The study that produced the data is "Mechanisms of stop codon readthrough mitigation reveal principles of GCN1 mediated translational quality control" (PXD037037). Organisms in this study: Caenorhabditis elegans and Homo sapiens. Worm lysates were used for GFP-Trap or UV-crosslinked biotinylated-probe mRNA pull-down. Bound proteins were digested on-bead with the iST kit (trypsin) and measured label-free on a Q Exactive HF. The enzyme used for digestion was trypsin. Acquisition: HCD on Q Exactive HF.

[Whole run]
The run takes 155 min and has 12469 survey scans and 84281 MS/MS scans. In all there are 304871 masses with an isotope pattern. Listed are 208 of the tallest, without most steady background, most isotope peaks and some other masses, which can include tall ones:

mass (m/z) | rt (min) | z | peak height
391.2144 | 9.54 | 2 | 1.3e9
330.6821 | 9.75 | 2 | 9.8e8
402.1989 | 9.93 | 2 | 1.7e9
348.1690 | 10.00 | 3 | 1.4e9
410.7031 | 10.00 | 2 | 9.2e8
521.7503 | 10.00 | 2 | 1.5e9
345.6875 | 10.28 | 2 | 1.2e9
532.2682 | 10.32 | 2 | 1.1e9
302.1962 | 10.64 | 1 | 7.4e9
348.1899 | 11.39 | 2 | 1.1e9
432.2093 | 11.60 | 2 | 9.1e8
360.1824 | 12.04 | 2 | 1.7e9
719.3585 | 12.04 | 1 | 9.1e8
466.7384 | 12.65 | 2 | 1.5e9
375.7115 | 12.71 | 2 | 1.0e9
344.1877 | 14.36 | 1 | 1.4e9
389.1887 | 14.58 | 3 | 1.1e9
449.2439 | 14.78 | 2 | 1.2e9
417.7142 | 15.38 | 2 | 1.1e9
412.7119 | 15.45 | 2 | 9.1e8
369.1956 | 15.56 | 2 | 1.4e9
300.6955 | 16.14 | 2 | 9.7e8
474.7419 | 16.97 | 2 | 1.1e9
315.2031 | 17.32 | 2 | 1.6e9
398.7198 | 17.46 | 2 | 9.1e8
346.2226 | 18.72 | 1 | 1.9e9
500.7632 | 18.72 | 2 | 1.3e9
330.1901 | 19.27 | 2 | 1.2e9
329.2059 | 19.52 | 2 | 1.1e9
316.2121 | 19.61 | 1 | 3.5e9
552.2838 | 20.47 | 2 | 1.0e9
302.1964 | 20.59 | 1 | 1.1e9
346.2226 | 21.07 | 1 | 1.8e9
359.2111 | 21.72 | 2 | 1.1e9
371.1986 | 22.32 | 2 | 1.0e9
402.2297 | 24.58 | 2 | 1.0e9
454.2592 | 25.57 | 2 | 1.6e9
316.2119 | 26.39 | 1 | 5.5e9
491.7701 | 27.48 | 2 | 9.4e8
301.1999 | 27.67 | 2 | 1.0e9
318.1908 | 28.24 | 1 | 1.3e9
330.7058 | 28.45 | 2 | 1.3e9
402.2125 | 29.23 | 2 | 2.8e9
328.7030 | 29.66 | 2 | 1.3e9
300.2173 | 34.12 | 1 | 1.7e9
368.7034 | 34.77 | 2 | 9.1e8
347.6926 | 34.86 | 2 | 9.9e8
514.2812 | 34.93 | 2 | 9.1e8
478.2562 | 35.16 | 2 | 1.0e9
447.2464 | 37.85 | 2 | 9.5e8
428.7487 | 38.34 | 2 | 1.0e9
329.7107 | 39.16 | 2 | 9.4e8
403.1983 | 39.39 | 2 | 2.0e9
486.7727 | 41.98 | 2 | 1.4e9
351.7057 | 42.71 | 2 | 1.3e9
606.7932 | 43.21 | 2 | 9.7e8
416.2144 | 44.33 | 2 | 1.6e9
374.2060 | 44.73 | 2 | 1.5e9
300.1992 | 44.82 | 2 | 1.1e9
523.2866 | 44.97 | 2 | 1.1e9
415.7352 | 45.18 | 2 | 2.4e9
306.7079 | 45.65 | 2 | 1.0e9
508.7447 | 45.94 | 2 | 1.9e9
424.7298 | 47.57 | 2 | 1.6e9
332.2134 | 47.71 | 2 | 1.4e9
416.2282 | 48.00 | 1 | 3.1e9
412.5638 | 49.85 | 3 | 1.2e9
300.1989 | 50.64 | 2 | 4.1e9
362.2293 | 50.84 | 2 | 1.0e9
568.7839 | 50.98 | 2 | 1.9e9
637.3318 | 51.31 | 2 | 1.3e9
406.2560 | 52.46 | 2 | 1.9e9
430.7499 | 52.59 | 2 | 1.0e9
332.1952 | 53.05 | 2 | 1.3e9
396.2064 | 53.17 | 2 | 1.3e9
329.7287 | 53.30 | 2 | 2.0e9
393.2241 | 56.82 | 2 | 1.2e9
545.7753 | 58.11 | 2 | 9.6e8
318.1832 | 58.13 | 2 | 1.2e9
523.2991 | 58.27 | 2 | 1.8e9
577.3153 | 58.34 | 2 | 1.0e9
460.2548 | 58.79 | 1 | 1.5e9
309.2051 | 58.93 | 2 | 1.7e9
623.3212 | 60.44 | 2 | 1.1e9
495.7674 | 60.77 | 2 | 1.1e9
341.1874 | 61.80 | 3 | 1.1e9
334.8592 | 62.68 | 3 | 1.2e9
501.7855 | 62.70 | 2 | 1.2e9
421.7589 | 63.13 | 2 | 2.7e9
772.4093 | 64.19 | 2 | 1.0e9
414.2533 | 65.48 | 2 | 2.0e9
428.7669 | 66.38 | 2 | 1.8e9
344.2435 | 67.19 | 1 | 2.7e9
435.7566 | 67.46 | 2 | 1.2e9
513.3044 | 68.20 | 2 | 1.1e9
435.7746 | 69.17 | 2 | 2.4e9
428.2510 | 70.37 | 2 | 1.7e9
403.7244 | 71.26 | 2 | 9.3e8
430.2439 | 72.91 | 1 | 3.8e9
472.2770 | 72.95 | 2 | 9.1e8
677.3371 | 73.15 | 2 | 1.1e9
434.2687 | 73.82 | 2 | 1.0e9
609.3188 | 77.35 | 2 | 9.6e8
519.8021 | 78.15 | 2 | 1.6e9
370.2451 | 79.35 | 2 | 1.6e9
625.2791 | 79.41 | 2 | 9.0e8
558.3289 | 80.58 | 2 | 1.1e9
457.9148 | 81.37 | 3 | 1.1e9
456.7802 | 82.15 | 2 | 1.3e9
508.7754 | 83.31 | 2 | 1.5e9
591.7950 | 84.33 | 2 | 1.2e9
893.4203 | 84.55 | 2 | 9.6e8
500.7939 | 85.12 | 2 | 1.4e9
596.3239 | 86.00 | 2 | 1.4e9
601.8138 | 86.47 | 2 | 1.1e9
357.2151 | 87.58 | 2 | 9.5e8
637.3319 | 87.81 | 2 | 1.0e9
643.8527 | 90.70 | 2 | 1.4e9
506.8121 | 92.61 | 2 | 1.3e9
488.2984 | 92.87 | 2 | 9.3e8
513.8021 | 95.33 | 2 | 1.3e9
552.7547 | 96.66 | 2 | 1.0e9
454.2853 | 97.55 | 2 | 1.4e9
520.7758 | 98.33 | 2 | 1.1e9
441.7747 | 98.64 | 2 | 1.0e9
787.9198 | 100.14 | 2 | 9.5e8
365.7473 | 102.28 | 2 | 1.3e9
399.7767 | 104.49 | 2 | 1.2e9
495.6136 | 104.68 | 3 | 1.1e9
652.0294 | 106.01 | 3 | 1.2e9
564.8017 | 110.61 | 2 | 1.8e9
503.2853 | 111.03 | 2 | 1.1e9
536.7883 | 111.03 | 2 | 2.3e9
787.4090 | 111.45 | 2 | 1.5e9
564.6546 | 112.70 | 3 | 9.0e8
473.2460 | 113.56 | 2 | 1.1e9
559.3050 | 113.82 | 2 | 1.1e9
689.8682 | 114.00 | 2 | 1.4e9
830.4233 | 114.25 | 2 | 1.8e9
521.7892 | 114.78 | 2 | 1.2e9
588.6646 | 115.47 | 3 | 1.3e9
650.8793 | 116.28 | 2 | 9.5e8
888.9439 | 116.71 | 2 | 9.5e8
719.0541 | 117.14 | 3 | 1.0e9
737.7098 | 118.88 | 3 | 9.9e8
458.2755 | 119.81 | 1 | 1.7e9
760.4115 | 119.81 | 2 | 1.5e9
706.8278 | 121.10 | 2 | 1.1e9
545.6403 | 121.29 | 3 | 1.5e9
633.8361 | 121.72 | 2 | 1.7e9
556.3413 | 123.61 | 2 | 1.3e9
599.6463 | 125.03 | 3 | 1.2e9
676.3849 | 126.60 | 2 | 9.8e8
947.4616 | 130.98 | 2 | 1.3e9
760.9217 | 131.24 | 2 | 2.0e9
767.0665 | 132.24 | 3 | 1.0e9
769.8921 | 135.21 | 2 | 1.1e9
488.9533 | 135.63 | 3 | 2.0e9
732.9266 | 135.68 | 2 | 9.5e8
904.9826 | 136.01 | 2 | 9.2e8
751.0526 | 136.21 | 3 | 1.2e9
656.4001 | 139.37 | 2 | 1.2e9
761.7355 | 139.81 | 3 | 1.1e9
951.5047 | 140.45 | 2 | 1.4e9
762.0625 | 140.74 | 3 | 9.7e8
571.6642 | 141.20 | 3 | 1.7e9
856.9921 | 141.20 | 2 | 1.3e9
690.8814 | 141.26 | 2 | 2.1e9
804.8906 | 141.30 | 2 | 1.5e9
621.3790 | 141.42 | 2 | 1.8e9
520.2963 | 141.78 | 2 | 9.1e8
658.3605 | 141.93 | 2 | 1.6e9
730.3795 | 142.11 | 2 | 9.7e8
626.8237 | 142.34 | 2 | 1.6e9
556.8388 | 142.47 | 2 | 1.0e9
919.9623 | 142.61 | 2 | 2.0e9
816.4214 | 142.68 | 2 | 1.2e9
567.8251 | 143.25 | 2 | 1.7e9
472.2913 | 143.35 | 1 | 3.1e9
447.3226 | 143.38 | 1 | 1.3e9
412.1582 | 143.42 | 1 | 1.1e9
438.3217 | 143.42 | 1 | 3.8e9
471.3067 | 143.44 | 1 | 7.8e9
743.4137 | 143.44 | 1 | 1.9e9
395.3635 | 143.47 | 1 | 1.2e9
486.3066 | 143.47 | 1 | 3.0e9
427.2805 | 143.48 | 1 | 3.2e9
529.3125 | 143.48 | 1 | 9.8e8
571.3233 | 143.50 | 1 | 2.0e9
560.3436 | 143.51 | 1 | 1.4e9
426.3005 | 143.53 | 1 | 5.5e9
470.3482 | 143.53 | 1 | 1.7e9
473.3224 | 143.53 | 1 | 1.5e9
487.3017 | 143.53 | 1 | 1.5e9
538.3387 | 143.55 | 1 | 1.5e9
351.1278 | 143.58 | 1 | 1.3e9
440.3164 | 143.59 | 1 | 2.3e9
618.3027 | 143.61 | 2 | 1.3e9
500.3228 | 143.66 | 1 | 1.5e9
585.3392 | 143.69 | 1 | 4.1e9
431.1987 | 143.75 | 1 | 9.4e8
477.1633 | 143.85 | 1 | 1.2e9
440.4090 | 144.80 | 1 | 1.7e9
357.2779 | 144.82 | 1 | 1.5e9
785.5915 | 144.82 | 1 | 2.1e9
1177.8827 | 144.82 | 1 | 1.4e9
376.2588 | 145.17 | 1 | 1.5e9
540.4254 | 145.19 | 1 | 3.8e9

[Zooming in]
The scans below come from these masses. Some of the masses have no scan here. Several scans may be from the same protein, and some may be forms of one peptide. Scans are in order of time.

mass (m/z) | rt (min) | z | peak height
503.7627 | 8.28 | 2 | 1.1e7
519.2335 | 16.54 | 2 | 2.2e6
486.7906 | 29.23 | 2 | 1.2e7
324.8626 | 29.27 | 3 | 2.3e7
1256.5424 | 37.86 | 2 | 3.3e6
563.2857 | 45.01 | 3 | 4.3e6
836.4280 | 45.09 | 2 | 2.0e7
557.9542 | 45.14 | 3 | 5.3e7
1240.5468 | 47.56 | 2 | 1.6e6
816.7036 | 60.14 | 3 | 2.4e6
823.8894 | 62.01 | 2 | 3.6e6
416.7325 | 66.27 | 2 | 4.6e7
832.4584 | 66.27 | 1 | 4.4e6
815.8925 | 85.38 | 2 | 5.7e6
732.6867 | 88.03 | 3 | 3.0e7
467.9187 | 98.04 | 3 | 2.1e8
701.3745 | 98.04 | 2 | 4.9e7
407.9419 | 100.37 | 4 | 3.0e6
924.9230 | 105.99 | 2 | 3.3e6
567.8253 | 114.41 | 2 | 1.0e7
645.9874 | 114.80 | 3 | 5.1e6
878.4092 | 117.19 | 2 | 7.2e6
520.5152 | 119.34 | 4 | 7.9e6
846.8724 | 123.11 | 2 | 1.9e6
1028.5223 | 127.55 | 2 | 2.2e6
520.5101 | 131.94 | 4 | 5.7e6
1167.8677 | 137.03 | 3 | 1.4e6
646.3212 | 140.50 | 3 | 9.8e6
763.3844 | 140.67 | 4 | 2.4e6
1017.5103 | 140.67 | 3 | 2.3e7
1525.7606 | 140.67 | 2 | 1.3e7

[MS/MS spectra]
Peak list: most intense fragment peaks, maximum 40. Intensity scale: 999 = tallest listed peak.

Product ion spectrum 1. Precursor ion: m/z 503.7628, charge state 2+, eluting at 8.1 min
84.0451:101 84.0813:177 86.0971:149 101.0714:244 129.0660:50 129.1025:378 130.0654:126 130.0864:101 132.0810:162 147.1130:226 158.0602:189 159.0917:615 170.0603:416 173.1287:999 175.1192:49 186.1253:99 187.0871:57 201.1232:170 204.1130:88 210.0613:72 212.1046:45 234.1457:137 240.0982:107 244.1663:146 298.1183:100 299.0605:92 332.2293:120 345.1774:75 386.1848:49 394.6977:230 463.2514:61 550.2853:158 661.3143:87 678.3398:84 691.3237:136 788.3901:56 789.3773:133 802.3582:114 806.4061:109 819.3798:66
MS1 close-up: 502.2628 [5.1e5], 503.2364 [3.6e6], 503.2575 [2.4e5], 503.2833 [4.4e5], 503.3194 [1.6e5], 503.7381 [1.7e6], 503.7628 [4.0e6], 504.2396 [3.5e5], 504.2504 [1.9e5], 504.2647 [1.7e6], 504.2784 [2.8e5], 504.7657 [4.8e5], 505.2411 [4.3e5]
Proposed sequence: SIQQSTQSK
Est. probability: 99%
Peaks accounted for:
imm Q-NH3 84.0451
imm K-NH3 84.0813
imm L/I 86.0971
imm Q 101.0714
y1-H2O 129.1025
y1-NH3 130.0864
y1 147.1130
a2 173.1287
b2 201.1232
y2 234.1457
y3-NH3 345.1774
y7-H2O(2+) 394.6977
y4 463.2514
y5 550.2853
y6-NH3 661.3143
y6 678.3398
y7-H2O 788.3901
y7-NH3 789.3773
y7 806.4061

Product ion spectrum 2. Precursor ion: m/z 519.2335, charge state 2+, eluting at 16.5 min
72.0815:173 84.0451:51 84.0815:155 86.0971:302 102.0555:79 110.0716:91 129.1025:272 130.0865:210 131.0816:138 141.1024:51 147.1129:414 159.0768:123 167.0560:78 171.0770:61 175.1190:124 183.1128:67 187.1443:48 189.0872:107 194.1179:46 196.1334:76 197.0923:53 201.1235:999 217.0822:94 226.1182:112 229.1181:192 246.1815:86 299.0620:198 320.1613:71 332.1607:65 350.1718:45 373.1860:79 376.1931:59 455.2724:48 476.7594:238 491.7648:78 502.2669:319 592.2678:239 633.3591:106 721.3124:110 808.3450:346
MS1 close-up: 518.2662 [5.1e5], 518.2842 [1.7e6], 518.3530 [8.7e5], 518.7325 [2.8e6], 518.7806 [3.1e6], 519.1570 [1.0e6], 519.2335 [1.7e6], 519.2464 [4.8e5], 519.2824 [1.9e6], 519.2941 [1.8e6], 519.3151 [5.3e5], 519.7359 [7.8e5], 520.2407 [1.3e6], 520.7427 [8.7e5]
Proposed sequence: DLSESENSR selected as M+1
Est. probability: 99%
Peaks accounted for:
imm E-H2O 84.0451
imm L/I 86.0971
imm E 102.0555
y1 175.1190
a2 201.1235
b2 229.1181
y3 376.1931
y5 592.2678
y6 721.3124
y7 808.3450

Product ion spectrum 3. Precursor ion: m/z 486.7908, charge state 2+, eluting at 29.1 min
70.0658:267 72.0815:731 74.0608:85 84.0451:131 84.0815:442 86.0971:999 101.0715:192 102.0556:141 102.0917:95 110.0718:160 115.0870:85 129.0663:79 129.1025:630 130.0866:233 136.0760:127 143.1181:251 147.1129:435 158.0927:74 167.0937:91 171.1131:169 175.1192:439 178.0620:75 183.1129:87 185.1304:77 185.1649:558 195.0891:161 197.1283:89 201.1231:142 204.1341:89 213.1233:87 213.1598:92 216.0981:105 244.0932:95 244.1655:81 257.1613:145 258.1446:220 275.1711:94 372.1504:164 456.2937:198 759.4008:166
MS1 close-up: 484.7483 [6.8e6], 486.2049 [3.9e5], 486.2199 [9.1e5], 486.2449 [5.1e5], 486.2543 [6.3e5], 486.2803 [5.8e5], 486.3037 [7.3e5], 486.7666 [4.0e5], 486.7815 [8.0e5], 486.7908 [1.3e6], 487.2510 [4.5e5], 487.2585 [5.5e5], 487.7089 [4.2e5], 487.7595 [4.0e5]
Proposed sequence: LGLDVSLQK
Est. probability: 55%
Other possibilities: VVGSELIQK (prob. 5%)
Peaks accounted for, taking the likeliest candidate:
imm V 72.0815
imm Q-NH3 84.0451
imm K-NH3 84.0815
imm L/I 86.0971
imm Q 101.0715
y1-H2O 129.1025
y1-NH3 130.0866
a2 143.1181
y1 147.1129
b2 171.1131
y2-H2O 257.1613
y2-NH3 258.1446
y2 275.1711

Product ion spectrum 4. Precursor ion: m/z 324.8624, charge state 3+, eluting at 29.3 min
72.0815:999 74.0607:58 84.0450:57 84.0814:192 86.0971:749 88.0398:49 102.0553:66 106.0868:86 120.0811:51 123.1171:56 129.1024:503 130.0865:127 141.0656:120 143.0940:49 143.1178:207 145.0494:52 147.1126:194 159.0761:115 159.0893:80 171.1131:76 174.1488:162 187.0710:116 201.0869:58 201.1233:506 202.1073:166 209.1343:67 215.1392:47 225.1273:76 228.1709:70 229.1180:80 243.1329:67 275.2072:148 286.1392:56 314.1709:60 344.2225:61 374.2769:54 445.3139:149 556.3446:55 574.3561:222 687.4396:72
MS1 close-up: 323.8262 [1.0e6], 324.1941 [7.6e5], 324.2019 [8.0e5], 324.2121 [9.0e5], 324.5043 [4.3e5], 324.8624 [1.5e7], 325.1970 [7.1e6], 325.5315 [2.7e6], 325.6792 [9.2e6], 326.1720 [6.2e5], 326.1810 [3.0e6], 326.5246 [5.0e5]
Proposed sequence: VADIEAVKK
Est. probability: 99%
Peaks accounted for:
imm V 72.0815
y1(2+) 74.0607
imm E-H2O 84.0450
imm K-NH3 84.0814
imm L/I 86.0971
imm D 88.0398
imm E 102.0553
y1-H2O 129.1024
y1-NH3 130.0865
a2 143.1178
y1 147.1126
int(AD-CO) 159.0761
b2 171.1131
int(AD) 187.0710
int(EA) 201.0869
int(DI-CO) 201.1233
int(IE-CO) 215.1392
int(VK) 228.1709
int(DI) 229.1180
int(IE) 243.1329
y2 275.2072
b3 286.1392
int(IEA) 314.1709
y6(2+) 344.2225
y3 374.2769
y4 445.3139
y5-H2O 556.3446
y5 574.3561
y6 687.4396

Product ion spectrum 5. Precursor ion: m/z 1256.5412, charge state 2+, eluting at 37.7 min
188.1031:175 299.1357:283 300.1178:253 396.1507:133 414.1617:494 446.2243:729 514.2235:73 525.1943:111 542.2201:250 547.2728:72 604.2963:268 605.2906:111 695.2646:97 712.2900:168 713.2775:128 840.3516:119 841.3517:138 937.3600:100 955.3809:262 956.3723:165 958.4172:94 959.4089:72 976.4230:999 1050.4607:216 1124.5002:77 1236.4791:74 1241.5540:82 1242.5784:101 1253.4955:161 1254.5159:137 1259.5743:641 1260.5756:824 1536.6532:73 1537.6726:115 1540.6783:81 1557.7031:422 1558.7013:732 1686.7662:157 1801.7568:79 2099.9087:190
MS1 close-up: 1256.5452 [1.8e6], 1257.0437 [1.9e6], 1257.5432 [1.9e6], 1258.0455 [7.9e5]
Proposed sequence: GGP(ox)GEP(ox)GQDGAP(ox)GQP(ox)GLP(ox)GSDGTP(ox)GEK
Est. probability: 35%
Peaks accounted for:
int(P(ox)GQ) 299.1357
int(P(ox)GE) 300.1178
b5-H2O 396.1507
b5 414.1617
y4 446.2243
int(P(ox)GQDGA) 542.2201
y5 547.2728
y6 604.2963
b8-NH3 695.2646
b8 712.2900
b11-H2O 937.3600
b11 955.3809
y10-H2O 958.4172
y10 976.4230
b14-NH3 1236.4791
y13-H2O 1241.5540
b14 1253.4955
y13 1259.5743
y13+i 1260.5756
b17 1536.6532
y16-NH3 1540.6783
y16 1557.7031
y16+i 1558.7013

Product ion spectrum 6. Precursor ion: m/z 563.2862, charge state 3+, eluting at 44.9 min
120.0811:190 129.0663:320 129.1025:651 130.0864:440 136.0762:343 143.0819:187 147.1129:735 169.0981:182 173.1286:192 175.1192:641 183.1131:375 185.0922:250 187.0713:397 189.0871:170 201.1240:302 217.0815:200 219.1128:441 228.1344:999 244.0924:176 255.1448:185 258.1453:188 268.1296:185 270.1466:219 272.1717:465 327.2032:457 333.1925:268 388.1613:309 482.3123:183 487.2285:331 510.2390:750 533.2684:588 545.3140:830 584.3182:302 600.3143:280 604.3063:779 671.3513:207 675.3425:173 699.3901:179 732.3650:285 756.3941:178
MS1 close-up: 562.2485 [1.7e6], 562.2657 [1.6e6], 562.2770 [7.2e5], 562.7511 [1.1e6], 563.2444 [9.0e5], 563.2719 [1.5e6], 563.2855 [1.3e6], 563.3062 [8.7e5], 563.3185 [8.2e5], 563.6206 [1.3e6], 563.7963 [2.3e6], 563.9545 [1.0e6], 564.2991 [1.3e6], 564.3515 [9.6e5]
Proposed sequence: YAH(ox)VIVAGEGAAGNNTK
Est. probability: 70%
Peaks accounted for:
y1-H2O 129.1025
y1-NH3 130.0864
imm Y 136.0762
y1 147.1129
int(VAG) 228.1344
int(GEG) 244.0924
b3 388.1613
b4 487.2285
y5 533.2684
b5 600.3143
y6 604.3063
y7 675.3425
y8 732.3650

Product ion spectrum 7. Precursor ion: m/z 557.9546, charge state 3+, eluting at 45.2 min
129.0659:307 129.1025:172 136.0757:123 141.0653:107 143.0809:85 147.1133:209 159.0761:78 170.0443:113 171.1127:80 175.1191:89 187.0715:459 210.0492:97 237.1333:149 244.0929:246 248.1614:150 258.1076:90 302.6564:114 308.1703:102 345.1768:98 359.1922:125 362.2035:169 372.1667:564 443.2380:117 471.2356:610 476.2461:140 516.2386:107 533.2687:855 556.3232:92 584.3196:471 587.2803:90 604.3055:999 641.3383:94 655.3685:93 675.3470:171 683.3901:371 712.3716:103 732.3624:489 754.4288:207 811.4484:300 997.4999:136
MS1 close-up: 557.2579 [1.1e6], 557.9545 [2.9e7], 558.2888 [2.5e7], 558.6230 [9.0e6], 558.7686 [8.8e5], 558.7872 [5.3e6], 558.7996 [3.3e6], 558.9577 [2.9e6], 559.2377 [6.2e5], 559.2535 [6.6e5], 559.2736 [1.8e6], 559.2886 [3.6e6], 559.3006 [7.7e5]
Proposed sequence: YAHVIVAGEGAAGNNTK
Est. probability: 99%
Peaks accounted for:
int(AG) 129.0659
y1-H2O 129.1025
imm Y 136.0757
int(AA) 143.0809
y1 147.1133
int(GE-CO) 159.0761
int(VA) 171.1127
int(GE) 187.0715
int(HV) 237.1333
int(GEG) 244.0929
y2 248.1614
int(AGE) 258.1076
y6(2+) 302.6564
int(AHV) 308.1703
y3-NH3 345.1768
y3 362.2035
b3 372.1667
a4 443.2380
b4 471.2356
y4 476.2461
y5-NH3 516.2386
y5 533.2687
a5 556.3232
b5 584.3196
y6-NH3 587.2803
y6 604.3055
y7 675.3470
b6 683.3901
y8 732.3624
b7 754.4288
b8 811.4484
b10 997.4999

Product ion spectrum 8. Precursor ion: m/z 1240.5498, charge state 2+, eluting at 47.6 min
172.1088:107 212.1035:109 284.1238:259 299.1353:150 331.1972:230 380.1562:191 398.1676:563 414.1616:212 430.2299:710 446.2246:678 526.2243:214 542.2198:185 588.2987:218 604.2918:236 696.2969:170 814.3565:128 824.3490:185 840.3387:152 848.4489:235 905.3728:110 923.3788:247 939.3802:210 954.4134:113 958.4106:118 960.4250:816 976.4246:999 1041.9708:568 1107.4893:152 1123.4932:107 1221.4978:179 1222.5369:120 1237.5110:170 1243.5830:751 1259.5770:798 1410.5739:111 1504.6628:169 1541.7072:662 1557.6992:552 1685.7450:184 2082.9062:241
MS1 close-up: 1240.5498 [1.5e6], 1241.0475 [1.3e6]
Proposed sequence: GGPGEPGQDGAP(ox)GQP(ox)GLP(ox)GSDGTP(ox)GEK
Est. probability: 25%
Other possibilities: GGPGEP(ox)GQDGAP(ox)GQPGLP(ox)GSDGTP(ox)GEK (prob. 10%)
Peaks accounted for, taking the likeliest candidate:
b3 212.1035
int(PGE) 284.1238
int(P(ox)GQ) 299.1353
b5-H2O 380.1562
b5 398.1676
y4 446.2246
int(PGQDGA) 526.2243
y6 604.2918
b11-H2O 905.3728
b11 923.3788
y10-H2O 958.4106
y10 976.4246
y22(2+) 1041.9708
b14 1221.4978
y13 1259.5770
b17 1504.6628
y16 1557.6992
y18 1685.7450
y22 2082.9062

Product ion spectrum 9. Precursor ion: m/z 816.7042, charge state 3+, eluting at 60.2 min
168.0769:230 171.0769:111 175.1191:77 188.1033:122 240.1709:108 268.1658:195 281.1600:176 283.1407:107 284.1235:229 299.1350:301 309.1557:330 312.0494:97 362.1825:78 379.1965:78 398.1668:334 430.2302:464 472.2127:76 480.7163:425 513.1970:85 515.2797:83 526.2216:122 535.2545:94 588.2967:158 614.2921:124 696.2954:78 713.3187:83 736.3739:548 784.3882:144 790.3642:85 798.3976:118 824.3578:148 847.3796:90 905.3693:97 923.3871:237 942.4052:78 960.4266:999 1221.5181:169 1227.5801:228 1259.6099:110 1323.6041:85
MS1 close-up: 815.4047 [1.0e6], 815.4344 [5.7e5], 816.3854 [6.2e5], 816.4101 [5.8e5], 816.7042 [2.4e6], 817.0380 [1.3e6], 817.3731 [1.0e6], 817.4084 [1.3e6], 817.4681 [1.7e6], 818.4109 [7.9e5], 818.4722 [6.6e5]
Proposed sequence: GGPGEPGQDGAP(ox)GQPGLP(ox)GSDGTPGEK
Est. probability: 35%
Peaks accounted for:
int(P(ox)G) 171.0769
int(PGL) 268.1658
int(PGQ) 283.1407
int(PGE) 284.1235
int(P(ox)GQ) 299.1350
b5 398.1668
y4 430.2302
y10(2+) 480.7163
int(PGQDGA) 526.2216
y6 588.2967
y13(2+) 614.2921
y8 790.3642
y9 847.3796
b11-H2O 905.3693
b11 923.3871
y10-H2O 942.4052
y10 960.4266
b14 1221.5181
y13 1227.5801

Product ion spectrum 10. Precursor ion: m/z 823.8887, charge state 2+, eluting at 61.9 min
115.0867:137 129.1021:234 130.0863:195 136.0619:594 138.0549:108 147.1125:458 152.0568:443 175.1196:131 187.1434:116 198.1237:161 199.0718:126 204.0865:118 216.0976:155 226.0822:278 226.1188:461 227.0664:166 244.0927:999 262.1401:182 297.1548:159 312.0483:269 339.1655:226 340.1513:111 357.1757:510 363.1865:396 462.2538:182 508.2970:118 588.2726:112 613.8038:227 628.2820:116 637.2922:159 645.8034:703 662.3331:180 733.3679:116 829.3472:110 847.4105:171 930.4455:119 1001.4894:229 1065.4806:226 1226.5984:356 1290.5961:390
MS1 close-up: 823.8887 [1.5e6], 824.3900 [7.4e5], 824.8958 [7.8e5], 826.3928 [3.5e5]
Proposed sequence: QDLPQAM(ox)NAAEVTDK
Est. probability: 99%
Peaks accounted for:
y1-H2O 129.1021
y1-NH3 130.0863
y1 147.1125
int(PQ-CO) 198.1237
a2 216.0976
b2-H2O 226.0822
int(PQ) 226.1188
b2-NH3 227.0664
b2 244.0927
y2 262.1401
int(PQA) 297.1548
b3-H2O 339.1655
b3-NH3 340.1513
b3 357.1757
y3 363.1865
y4 462.2538
y11-H2O(2+) 588.2726
y12-CH4SO(2+) 613.8038
y12-NH3(2+) 637.2922
y12(2+) 645.8034
y6 662.3331
y7 733.3679
y8 847.4105
y9-CH4SO 930.4455
y10-CH4SO 1001.4894
y10 1065.4806
y12-CH4SO 1226.5984
y12 1290.5961

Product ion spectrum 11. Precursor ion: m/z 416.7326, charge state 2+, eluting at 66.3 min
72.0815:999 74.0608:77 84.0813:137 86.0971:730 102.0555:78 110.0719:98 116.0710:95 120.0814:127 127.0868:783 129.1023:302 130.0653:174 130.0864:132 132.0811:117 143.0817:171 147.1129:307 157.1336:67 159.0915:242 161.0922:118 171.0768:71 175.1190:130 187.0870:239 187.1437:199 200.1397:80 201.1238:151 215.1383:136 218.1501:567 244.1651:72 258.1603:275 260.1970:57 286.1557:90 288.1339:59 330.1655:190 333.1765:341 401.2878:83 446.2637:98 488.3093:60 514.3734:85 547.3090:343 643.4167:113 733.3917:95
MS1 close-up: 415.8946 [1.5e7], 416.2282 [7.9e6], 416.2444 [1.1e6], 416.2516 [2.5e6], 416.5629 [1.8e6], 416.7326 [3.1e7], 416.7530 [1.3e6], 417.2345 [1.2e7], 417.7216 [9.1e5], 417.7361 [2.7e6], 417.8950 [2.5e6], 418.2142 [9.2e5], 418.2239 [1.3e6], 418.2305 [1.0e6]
Proposed sequence: VWTIDAK
Est. probability: 99%
Peaks accounted for:
imm V 72.0815
imm T 74.0608
imm K-NH3 84.0813
imm L/I 86.0971
y1-H2O 129.1023
y1-NH3 130.0864
y1 147.1129
imm W 159.0915
int(TI-CO) 187.1437
y2-H2O 200.1397
y2-NH3 201.1238
int(TI) 215.1383
y2 218.1501
a2 258.1603
b2 286.1557
int(WT) 288.1339
int(TID) 330.1655
y3 333.1765
y4 446.2637
y5 547.3090
y6 733.3917

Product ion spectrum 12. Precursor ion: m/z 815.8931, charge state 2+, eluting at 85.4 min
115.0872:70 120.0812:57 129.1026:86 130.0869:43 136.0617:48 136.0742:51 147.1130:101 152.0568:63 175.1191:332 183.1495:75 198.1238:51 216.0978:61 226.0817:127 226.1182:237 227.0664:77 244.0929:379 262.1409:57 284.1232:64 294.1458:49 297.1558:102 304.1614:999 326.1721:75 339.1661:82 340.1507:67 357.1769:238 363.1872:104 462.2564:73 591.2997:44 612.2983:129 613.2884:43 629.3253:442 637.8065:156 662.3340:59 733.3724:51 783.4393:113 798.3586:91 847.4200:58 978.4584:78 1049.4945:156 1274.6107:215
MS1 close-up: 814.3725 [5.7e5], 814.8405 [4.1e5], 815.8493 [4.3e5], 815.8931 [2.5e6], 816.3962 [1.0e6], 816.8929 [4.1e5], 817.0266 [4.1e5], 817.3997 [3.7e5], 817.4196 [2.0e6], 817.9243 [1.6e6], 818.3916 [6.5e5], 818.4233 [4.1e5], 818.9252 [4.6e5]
Relative to scan 10, this peptide measures about 15.99 Da lighter. Shared peaks include scan 10's b3, y1, y2, y3, y4, y6, y7 and y8. Shifted by that mass, divided by the ion's charge: that scan's y10 to 1049.4945, y12 to 1274.6107, y12(2+) to 637.8065.
Proposed sequence: QDLPQAMNAAEVTDK
Est. probability: 99%
Peaks accounted for:
y1-H2O 129.1026
y1-NH3 130.0869
y1 147.1130
int(PQ-CO) 198.1238
a2 216.0978
b2-H2O 226.0817
int(PQ) 226.1182
b2-NH3 227.0664
b2 244.0929
y2 262.1409
int(PQA) 297.1558
int(DLP) 326.1721
b3-H2O 339.1661
b3-NH3 340.1507
b3 357.1769
y3 363.1872
y4 462.2564
y5 591.2997
y12(2+) 637.8065
y6 662.3340
y7 733.3724
y8 847.4200
y9 978.4584
y10 1049.4945
y12 1274.6107

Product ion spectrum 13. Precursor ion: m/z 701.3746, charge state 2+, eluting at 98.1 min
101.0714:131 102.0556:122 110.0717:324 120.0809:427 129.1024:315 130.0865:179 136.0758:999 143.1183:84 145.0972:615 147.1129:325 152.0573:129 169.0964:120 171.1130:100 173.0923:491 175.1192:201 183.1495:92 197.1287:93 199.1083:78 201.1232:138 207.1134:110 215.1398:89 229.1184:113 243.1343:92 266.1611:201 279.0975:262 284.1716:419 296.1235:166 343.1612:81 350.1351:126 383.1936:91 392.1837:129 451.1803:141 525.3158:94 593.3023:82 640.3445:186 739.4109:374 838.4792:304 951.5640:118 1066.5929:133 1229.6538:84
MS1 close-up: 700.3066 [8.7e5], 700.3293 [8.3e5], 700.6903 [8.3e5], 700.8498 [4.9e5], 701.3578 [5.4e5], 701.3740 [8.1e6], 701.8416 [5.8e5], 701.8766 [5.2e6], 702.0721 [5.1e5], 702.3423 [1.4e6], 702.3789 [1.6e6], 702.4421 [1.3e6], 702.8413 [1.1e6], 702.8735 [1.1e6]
Proposed sequence: TAYDLVVDQIHK
Est. probability: 99%
Peaks accounted for:
imm Q 101.0714
imm H 110.0717
y1-H2O 129.1024
y1-NH3 130.0865
imm Y 136.0758
a2 145.0972
y1 147.1129
b2 173.0923
int(DL-CO) 201.1232
int(DL) 229.1184
y2-H2O 266.1611
int(YD) 279.0975
y2 284.1716
int(VDQ) 343.1612
int(AYD) 350.1351
int(YDL) 392.1837
b4 451.1803
y4 525.3158
y5 640.3445
y6 739.4109
y7 838.4792
y8 951.5640
y9 1066.5929
y10 1229.6538

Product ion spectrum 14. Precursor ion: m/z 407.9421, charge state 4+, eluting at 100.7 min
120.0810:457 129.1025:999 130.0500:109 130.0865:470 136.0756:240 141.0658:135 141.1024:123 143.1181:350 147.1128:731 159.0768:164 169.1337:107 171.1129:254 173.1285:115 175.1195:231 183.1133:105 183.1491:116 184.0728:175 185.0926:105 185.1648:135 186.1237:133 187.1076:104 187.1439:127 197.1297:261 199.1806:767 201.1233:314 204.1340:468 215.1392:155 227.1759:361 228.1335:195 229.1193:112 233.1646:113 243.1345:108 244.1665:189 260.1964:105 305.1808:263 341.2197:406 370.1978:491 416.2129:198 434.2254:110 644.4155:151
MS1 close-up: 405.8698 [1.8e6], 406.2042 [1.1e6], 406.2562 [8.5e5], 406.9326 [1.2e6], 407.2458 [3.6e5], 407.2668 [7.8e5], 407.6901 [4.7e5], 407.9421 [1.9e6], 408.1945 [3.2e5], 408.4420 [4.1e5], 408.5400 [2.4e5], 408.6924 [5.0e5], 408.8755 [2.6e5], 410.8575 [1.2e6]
Proposed sequence: no peptide assigned

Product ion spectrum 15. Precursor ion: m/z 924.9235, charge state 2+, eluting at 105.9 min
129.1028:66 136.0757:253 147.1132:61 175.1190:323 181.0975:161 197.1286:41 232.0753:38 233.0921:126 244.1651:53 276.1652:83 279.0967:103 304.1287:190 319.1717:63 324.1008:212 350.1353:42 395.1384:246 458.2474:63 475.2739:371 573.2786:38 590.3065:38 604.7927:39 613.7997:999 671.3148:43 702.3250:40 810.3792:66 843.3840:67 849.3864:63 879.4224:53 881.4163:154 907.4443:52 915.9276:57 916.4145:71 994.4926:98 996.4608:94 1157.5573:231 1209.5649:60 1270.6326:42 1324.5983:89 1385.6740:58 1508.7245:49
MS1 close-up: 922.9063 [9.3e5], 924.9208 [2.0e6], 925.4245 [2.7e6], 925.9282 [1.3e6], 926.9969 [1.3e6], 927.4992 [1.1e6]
Proposed sequence: YC(cam)AIDGGVFFEDGSRR
Est. probability: 50%
Other possibilities: YC(cam)ALDGGVFFEDGSRR (prob. 50%)
Peaks accounted for, taking the likeliest candidate:
imm Y 136.0757
y1 175.1190
int(C(cam)A) 232.0753
b2 324.1008
b3 395.1384
y4-NH3 458.2474
y4 475.2739
y5-NH3 573.2786
y5 590.3065
y11-H2O(2+) 604.7927
y11(2+) 613.7997
y12(2+) 671.3148
y15(2+) 843.3840
y7-NH3 849.3864
parent-NH3(2+) 916.4145
y8-NH3 996.4608
y11-NH3 1209.5649
y12-NH3 1324.5983
y14-NH3 1508.7245

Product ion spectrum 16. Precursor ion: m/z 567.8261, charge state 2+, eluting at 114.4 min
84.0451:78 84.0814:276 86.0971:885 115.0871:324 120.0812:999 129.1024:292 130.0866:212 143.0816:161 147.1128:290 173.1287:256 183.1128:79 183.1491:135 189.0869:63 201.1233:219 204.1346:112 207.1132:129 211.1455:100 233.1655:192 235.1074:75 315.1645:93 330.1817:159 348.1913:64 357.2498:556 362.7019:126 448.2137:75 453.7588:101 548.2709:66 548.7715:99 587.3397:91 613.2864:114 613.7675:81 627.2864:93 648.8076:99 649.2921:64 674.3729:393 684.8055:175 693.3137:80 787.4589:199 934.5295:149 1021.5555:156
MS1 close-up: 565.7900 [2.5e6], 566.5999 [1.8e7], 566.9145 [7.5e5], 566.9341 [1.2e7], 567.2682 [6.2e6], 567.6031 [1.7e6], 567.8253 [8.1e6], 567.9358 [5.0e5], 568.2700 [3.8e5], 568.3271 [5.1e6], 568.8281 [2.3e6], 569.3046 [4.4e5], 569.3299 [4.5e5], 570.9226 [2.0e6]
Proposed sequence: LSFLSTEPIK
Est. probability: 99%
Peaks accounted for:
imm E-H2O 84.0451
imm K-NH3 84.0814
imm L/I 86.0971
imm F 120.0812
y1-H2O 129.1024
y1-NH3 130.0866
y1 147.1128
a2 173.1287
b2-H2O 183.1128
int(PI-CO) 183.1491
int(ST) 189.0869
b2 201.1233
int(SF-CO) 207.1132
int(PI) 211.1455
int(SF) 235.1074
b3-H2O 330.1817
b3 348.1913
y3 357.2498
y5 587.3397
y6 674.3729
y7 787.4589
y8 934.5295
y9 1021.5555

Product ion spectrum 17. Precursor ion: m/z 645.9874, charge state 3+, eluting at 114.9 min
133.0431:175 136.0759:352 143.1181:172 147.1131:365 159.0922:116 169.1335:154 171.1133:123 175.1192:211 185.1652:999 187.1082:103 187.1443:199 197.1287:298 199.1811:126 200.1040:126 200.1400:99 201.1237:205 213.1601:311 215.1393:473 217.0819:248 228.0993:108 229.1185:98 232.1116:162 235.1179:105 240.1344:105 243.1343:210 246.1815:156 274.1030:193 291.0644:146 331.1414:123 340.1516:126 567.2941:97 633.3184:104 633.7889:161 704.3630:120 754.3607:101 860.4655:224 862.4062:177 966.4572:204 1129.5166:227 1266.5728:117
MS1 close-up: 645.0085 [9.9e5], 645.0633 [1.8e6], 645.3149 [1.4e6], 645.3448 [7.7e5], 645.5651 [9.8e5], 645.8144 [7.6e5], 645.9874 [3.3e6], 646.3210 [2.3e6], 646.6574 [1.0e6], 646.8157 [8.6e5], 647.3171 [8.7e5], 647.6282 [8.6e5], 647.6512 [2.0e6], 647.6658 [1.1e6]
Proposed sequence: IVTDGIAHYFDASGNEVK
Est. probability: 99%
Peaks accounted for:
imm Y 136.0759
int(GI-CO) 143.1181
y1 147.1131
int(GI) 171.1133
a2 185.1652
int(VT) 201.1237
b2 213.1601
int(TD) 217.0819
int(EV) 229.1185
y2 246.1815
int(TDG) 274.1030
y6 633.3184
y11(2+) 633.7889
y7 704.3630
y14(2+) 754.3607
y16(2+) 862.4062
y9 966.4572
y10 1129.5166
y11 1266.5728

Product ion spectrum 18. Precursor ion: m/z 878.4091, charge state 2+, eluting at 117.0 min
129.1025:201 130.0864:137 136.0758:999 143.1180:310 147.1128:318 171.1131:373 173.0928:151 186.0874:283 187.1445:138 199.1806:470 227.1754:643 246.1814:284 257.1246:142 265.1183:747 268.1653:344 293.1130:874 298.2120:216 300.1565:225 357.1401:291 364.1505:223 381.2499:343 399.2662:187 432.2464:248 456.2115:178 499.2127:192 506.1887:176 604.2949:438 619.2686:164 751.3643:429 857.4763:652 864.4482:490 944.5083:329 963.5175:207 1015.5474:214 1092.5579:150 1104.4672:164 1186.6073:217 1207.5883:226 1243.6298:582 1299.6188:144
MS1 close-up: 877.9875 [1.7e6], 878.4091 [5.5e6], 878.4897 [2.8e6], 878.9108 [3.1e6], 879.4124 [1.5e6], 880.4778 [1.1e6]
Proposed sequence: YEANADEVLFGDADVK
Est. probability: 99%
Peaks accounted for:
y1-H2O 129.1025
y1-NH3 130.0864
imm Y 136.0758
y1 147.1128
int(AN) 186.0874
y2 246.1814
int(ANA) 257.1246
a2 265.1183
b2 293.1130
b3 364.1505
y4 432.2464
y6 604.2949
y7 751.3643
y8 864.4482
y9 963.5175
y10 1092.5579
y11 1207.5883

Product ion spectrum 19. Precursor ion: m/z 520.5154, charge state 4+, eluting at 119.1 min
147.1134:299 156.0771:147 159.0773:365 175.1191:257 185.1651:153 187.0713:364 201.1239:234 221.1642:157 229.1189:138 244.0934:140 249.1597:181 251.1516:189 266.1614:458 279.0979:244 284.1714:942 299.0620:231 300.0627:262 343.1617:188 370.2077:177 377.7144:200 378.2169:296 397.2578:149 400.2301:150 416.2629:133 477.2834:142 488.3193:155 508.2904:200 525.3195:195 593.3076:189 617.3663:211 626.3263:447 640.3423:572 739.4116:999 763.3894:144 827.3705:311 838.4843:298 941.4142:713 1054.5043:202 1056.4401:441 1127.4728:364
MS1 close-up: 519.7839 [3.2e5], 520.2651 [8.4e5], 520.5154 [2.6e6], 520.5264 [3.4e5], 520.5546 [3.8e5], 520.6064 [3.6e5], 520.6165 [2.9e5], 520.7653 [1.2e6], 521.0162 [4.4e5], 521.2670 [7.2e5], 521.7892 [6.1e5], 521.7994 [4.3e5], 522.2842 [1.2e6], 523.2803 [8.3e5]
Proposed sequence: ADNGYRTAYDLVVDQIHK selected as M+1
Est. probability: 99%
Peaks accounted for:
y1 147.1134
a2 159.0773
b2 187.0713
int(DL-CO) 201.1239
int(DL) 229.1189
int(DQ) 244.0934
int(IH) 251.1516
y2-H2O 266.1614
int(YD) 279.0979
y2 284.1714
int(VDQ) 343.1617
y6(2+) 370.2077
y3 397.2578
y4-NH3 508.2904
y4 525.3195
y15(3+) 593.3076
y5 640.3423
y6 739.4116
y7 838.4843
b10 1127.4728

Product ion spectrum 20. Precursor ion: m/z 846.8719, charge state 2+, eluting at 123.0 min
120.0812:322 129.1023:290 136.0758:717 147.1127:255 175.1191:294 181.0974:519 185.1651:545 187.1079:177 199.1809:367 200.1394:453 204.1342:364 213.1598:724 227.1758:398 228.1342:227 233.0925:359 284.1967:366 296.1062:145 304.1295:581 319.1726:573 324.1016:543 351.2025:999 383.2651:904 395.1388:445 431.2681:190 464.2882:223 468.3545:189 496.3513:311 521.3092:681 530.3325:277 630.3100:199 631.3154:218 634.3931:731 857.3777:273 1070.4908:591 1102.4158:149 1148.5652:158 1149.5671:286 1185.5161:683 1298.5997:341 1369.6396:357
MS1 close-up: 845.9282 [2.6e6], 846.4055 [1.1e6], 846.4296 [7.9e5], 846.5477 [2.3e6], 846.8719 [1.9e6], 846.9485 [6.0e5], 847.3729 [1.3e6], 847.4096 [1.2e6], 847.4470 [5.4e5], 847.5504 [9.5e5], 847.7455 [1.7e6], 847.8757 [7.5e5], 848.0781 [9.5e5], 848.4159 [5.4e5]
Proposed sequence: YC(cam)AIDGGVFFEDGSR
Est. probability: 50%
Other possibilities: YC(cam)ALDGGVFFEDGSR (prob. 50%)
Peaks accounted for, taking the likeliest candidate:
imm F 120.0812
imm Y 136.0758
y1 175.1191
a2 296.1062
y3 319.1726
b2 324.1016
b3 395.1388
y7 857.3777
y10 1070.4908
y11 1185.5161
y12 1298.5997
y13 1369.6396

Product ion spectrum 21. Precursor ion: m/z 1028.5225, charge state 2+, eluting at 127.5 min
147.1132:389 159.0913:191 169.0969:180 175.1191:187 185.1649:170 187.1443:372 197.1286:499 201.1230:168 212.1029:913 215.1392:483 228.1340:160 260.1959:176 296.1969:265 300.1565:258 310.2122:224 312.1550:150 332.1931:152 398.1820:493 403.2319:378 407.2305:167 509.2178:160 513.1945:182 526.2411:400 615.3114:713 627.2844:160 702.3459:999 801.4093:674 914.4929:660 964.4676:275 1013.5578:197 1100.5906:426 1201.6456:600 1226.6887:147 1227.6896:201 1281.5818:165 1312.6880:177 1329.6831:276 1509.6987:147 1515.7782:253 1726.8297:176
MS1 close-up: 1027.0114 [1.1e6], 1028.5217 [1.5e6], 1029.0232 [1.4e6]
Proposed sequence: ESIPNWQTSVIVSPDAGGAK
Est. probability: 99%
Peaks accounted for:
y1 147.1132
imm W 159.0913
y2-NH3 201.1230
int(PN) 212.1029
b3-H2O 312.1550
y4 332.1931
int(PNW) 398.1820
y5 403.2319
int(PNWQ) 526.2411
y7 615.3114
int(PNWQT) 627.2844
y8 702.3459
y9 801.4093
y10 914.4929
y11 1013.5578
y12 1100.5906
y13 1201.6456
y14-NH3 1312.6880
y14 1329.6831
y15 1515.7782

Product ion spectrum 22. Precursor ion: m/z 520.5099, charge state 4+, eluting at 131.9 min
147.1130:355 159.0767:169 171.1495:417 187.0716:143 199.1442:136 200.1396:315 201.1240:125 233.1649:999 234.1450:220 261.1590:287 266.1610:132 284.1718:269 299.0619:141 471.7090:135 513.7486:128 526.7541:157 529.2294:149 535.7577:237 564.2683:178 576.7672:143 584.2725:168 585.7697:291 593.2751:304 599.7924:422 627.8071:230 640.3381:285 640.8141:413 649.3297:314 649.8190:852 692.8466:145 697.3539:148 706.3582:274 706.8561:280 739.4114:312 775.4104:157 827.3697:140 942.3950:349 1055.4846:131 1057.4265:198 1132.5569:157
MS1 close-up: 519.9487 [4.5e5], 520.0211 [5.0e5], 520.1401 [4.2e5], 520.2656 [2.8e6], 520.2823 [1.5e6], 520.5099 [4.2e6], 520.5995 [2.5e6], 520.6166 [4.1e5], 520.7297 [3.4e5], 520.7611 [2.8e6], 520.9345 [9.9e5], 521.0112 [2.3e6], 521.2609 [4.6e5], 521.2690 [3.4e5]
Compared with scan 13, the neutral mass is about 677.28 Da heavier. The peaks in common include that scan's y1, y2, y5 and y6.
Proposed sequence: ADN(deam)GYRTAYDLVVDQIHK
Est. probability: 70%
Peaks accounted for:
y1 147.1130
a2 159.0767
b2 187.0716
y2-H2O 266.1610
y2 284.1718
y5 640.3381
y6 739.4114

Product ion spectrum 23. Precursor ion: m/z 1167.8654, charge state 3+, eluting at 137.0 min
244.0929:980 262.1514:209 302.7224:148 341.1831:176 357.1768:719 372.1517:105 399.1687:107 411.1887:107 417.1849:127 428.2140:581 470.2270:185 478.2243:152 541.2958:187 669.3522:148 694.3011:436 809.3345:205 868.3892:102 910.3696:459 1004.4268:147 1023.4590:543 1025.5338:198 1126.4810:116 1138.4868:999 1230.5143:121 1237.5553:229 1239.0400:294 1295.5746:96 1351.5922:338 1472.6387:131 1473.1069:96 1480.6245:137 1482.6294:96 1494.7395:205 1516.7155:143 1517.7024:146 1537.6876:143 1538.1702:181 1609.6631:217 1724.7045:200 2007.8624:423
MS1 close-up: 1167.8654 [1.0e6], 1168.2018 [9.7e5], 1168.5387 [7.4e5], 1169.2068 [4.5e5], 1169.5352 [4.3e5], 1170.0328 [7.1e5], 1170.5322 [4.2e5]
Proposed sequence: DQLALQDQLPDKEPWDEENVDLTDSESESR
Est. probability: 99%
Peaks accounted for:
b2 244.0929
y2 262.1514
int(PDK) 341.1831
b3 357.1768
int(QDQ) 372.1517
int(PWD) 399.1687
b4-NH3 411.1887
b4 428.2140
int(PDKE) 470.2270
y4 478.2243
b5 541.2958
b6 669.3522
y6 694.3011
y7 809.3345
y8 910.3696
y17(2+) 1004.4268
y9 1023.4590
b9 1025.5338
y10 1138.4868
y21-NH3(2+) 1230.5143
y11 1237.5553
y21(2+) 1239.0400
y22(2+) 1295.5746
y12 1351.5922
y25-NH3(2+) 1472.6387
y13 1480.6245
b13 1494.7395
y26(2+) 1537.6876
y14 1609.6631
y15 1724.7045
y17 2007.8624

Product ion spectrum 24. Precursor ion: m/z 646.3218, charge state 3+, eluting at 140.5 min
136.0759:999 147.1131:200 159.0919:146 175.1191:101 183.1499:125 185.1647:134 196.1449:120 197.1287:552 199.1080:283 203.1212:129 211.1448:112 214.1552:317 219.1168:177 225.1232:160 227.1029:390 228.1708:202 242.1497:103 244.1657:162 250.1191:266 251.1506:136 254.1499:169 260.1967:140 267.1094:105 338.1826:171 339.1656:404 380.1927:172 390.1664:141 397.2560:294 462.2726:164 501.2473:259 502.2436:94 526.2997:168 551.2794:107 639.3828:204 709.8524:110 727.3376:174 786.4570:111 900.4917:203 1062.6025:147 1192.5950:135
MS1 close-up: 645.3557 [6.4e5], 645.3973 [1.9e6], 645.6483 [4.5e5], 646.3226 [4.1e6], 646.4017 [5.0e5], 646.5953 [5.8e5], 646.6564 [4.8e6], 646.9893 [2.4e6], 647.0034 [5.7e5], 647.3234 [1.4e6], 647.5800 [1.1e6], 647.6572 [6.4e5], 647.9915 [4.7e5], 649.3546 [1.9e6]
Proposed sequence: QINYPEYENFLEHLK
Est. probability: 99%
Peaks accounted for:
imm Y 136.0759
y1 147.1131
int(PE-CO) 199.1080
a2 214.1552
b2-NH3 225.1232
int(PE) 227.1029
b2 242.1497
int(HL) 251.1506
y2 260.1967
int(EH) 267.1094
b3-H2O 338.1826
b3-NH3 339.1656
int(LEH) 380.1927
int(YPE) 390.1664
y3 397.2560
b4-H2O 501.2473
y4 526.2997
y5 639.3828
y11(2+) 709.8524
b6-H2O 727.3376
y6 786.4570
y7 900.4917
y9 1192.5950

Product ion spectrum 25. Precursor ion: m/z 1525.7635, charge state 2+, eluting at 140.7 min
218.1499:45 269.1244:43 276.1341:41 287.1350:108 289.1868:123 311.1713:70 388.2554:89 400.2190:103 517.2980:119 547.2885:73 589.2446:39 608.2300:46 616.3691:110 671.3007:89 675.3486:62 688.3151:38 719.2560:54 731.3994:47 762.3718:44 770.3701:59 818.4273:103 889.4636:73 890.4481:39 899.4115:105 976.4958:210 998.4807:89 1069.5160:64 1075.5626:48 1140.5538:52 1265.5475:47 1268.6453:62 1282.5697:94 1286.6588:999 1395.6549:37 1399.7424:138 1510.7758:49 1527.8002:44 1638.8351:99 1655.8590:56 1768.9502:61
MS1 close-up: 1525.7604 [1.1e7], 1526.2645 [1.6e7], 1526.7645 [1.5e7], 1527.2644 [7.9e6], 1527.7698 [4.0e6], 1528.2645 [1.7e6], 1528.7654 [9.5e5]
Proposed sequence: ASQLFQSQDNYIQQIPNVSASDVEVAAK
Est. probability: 99%
Peaks accounted for:
y2 218.1499
b3-H2O 269.1244
int(FQ) 276.1341
b3 287.1350
y3 289.1868
int(PNV) 311.1713
y4 388.2554
b4 400.2190
y5 517.2980
b5 547.2885
y6 616.3691
b6 675.3486
y7 731.3994
b7 762.3718
y8 818.4273
y9 889.4636
y10 976.4958
y11 1075.5626
b11-NH3 1265.5475
y13-H2O 1268.6453
b11 1282.5697
y13 1286.6588
b12 1395.6549
y14 1399.7424
y15-NH3 1510.7758
y15 1527.8002
y16-NH3 1638.8351
y16 1655.8590
y17 1768.9502

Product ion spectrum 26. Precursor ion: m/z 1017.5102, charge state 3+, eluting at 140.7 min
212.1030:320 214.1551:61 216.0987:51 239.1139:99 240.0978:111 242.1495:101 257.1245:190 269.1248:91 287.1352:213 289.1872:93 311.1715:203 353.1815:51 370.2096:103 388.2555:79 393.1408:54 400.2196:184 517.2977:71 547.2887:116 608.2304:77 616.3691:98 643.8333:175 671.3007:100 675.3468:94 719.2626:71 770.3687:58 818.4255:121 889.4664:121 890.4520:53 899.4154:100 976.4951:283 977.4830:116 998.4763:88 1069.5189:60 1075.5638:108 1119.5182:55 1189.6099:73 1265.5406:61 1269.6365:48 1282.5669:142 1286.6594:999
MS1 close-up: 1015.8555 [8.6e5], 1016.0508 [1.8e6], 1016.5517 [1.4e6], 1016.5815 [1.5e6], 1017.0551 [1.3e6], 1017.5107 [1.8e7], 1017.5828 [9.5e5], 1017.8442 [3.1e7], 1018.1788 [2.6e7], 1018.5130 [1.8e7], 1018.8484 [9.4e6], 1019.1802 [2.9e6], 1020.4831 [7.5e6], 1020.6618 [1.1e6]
Same neutral mass as scan 25, at another charge and at about the same time. The peaks in common include that scan's y4, y5, y6, y8, y9, y10, y11 and y13.
Proposed sequence: ASQLFQSQDNYIQQIPNVSASDVEVAAK
Est. probability: 99%
Peaks accounted for:
int(PN) 212.1030
int(QL-CO) 214.1551
int(SQ) 216.0987
int(QL) 242.1495
int(QQ) 257.1245
b3-H2O 269.1248
b3 287.1352
y3 289.1872
int(PNV) 311.1715
int(IQQ) 370.2096
y4 388.2555
int(DNY) 393.1408
b4 400.2196
y5 517.2977
b5 547.2887
y6 616.3691
y13(2+) 643.8333
b6 675.3468
y8 818.4255
y9 889.4664
y10 976.4951
y11 1075.5638
y12 1189.6099
b11-NH3 1265.5406
y13-NH3 1269.6365
b11 1282.5669
y13 1286.6594

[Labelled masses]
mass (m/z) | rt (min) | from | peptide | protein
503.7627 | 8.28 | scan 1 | SIQQSTQSK | snf-5
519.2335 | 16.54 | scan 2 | DLSESENSR selected as M+1 | pqn-52
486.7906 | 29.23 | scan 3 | LGLDVSLQK (uncertain) | -
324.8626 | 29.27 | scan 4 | VADIEAVKK | ucr-2.2
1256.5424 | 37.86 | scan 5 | GGP(ox)GEP(ox)GQDGAP(ox)GQP(ox)GLP(ox)GSDGTP(ox)GEK (only a guess) | col-122, if the peptide is right
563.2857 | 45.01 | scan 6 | YAH(ox)VIVAGEGAAGNNTK (uncertain) | ucr-2.2, if the peptide is right
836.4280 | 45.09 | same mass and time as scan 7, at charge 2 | YAHVIVAGEGAAGNNTK | ucr-2.2
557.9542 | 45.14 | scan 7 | YAHVIVAGEGAAGNNTK | ucr-2.2
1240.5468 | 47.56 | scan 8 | GGPGEPGQDGAP(ox)GQP(ox)GLP(ox)GSDGTP(ox)GEK (only a guess) | col-122, if the peptide is right
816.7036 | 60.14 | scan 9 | GGPGEPGQDGAP(ox)GQPGLP(ox)GSDGTPGEK (only a guess) | col-122, if the peptide is right
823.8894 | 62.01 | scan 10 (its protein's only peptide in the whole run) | QDLPQAM(ox)NAAEVTDK | arf-1 (rests on one peptide)
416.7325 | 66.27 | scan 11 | VWTIDAK | nlt-1
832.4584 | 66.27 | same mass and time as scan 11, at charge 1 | VWTIDAK | nlt-1
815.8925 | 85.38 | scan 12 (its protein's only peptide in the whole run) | QDLPQAMNAAEVTDK | arf-1 (rests on one peptide)
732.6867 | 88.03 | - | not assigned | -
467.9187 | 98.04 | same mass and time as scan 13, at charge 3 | TAYDLVVDQIHK | ucr-2.2
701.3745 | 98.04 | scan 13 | TAYDLVVDQIHK | ucr-2.2
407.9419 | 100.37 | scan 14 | not assigned | -
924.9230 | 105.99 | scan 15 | YC(cam)AIDGGVFFEDGSRR (I or L uncertain) | col-122
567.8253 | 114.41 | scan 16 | LSFLSTEPIK | acl-7
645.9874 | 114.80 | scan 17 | IVTDGIAHYFDASGNEVK | pqn-52
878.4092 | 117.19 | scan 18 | YEANADEVLFGDADVK | pqn-52
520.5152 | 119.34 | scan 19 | ADNGYRTAYDLVVDQIHK selected as M+1 | ucr-2.2
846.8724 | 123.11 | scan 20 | YC(cam)AIDGGVFFEDGSR (I or L uncertain) | col-122
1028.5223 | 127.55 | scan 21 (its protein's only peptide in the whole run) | ESIPNWQTSVIVSPDAGGAK | prps-1 (rests on one peptide)
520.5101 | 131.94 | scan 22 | ADN(deam)GYRTAYDLVVDQIHK (uncertain) | ucr-2.2, if the peptide is right
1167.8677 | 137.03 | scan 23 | DQLALQDQLPDKEPWDEENVDLTDSESESR | snf-5
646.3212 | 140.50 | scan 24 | QINYPEYENFLEHLK | acl-7
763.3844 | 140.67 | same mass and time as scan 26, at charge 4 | ASQLFQSQDNYIQQIPNVSASDVEVAAK | ucr-2.2
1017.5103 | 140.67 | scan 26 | ASQLFQSQDNYIQQIPNVSASDVEVAAK | ucr-2.2
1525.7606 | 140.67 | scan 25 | ASQLFQSQDNYIQQIPNVSASDVEVAAK | ucr-2.2

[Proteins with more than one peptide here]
- Scans 1 and 23: 2 peptides of Sodium-dependent transporter snf-5 (snf-5, G5EBM5). These scans cover residues 43-51 and 674-703 of its 728 residues.
- Scans 2, 17 and 18: 3 peptides of DUF1080 domain-containing protein (pqn-52, G4SL51). These scans cover residues 177-192, 402-410 and 479-496 of its 544 residues.
- Scans 4, 7, 13, 19, 25 and 26: 5 peptides of Peptidase M16 N-terminal domain-containing protein (ucr-2.2, Q22370). These scans cover residues 144-161, 249-265, 343-351 and 372-399 of its 422 residues. Scans 6 and 22 may belong here too.
- Scans 15 and 20: 2 peptides of Nematode cuticle collagen N-terminal domain-containing protein (col-122, Q22183). These scans cover residues 285-300 of its 300 residues. Scans 5, 8 and 9 may belong here too.
- Scans 16 and 24: 2 peptides of Dihydroxyacetone phosphate acyltransferase (acl-7, G5EFP8). These scans cover residues 10-24 and 616-625 of its 671 residues.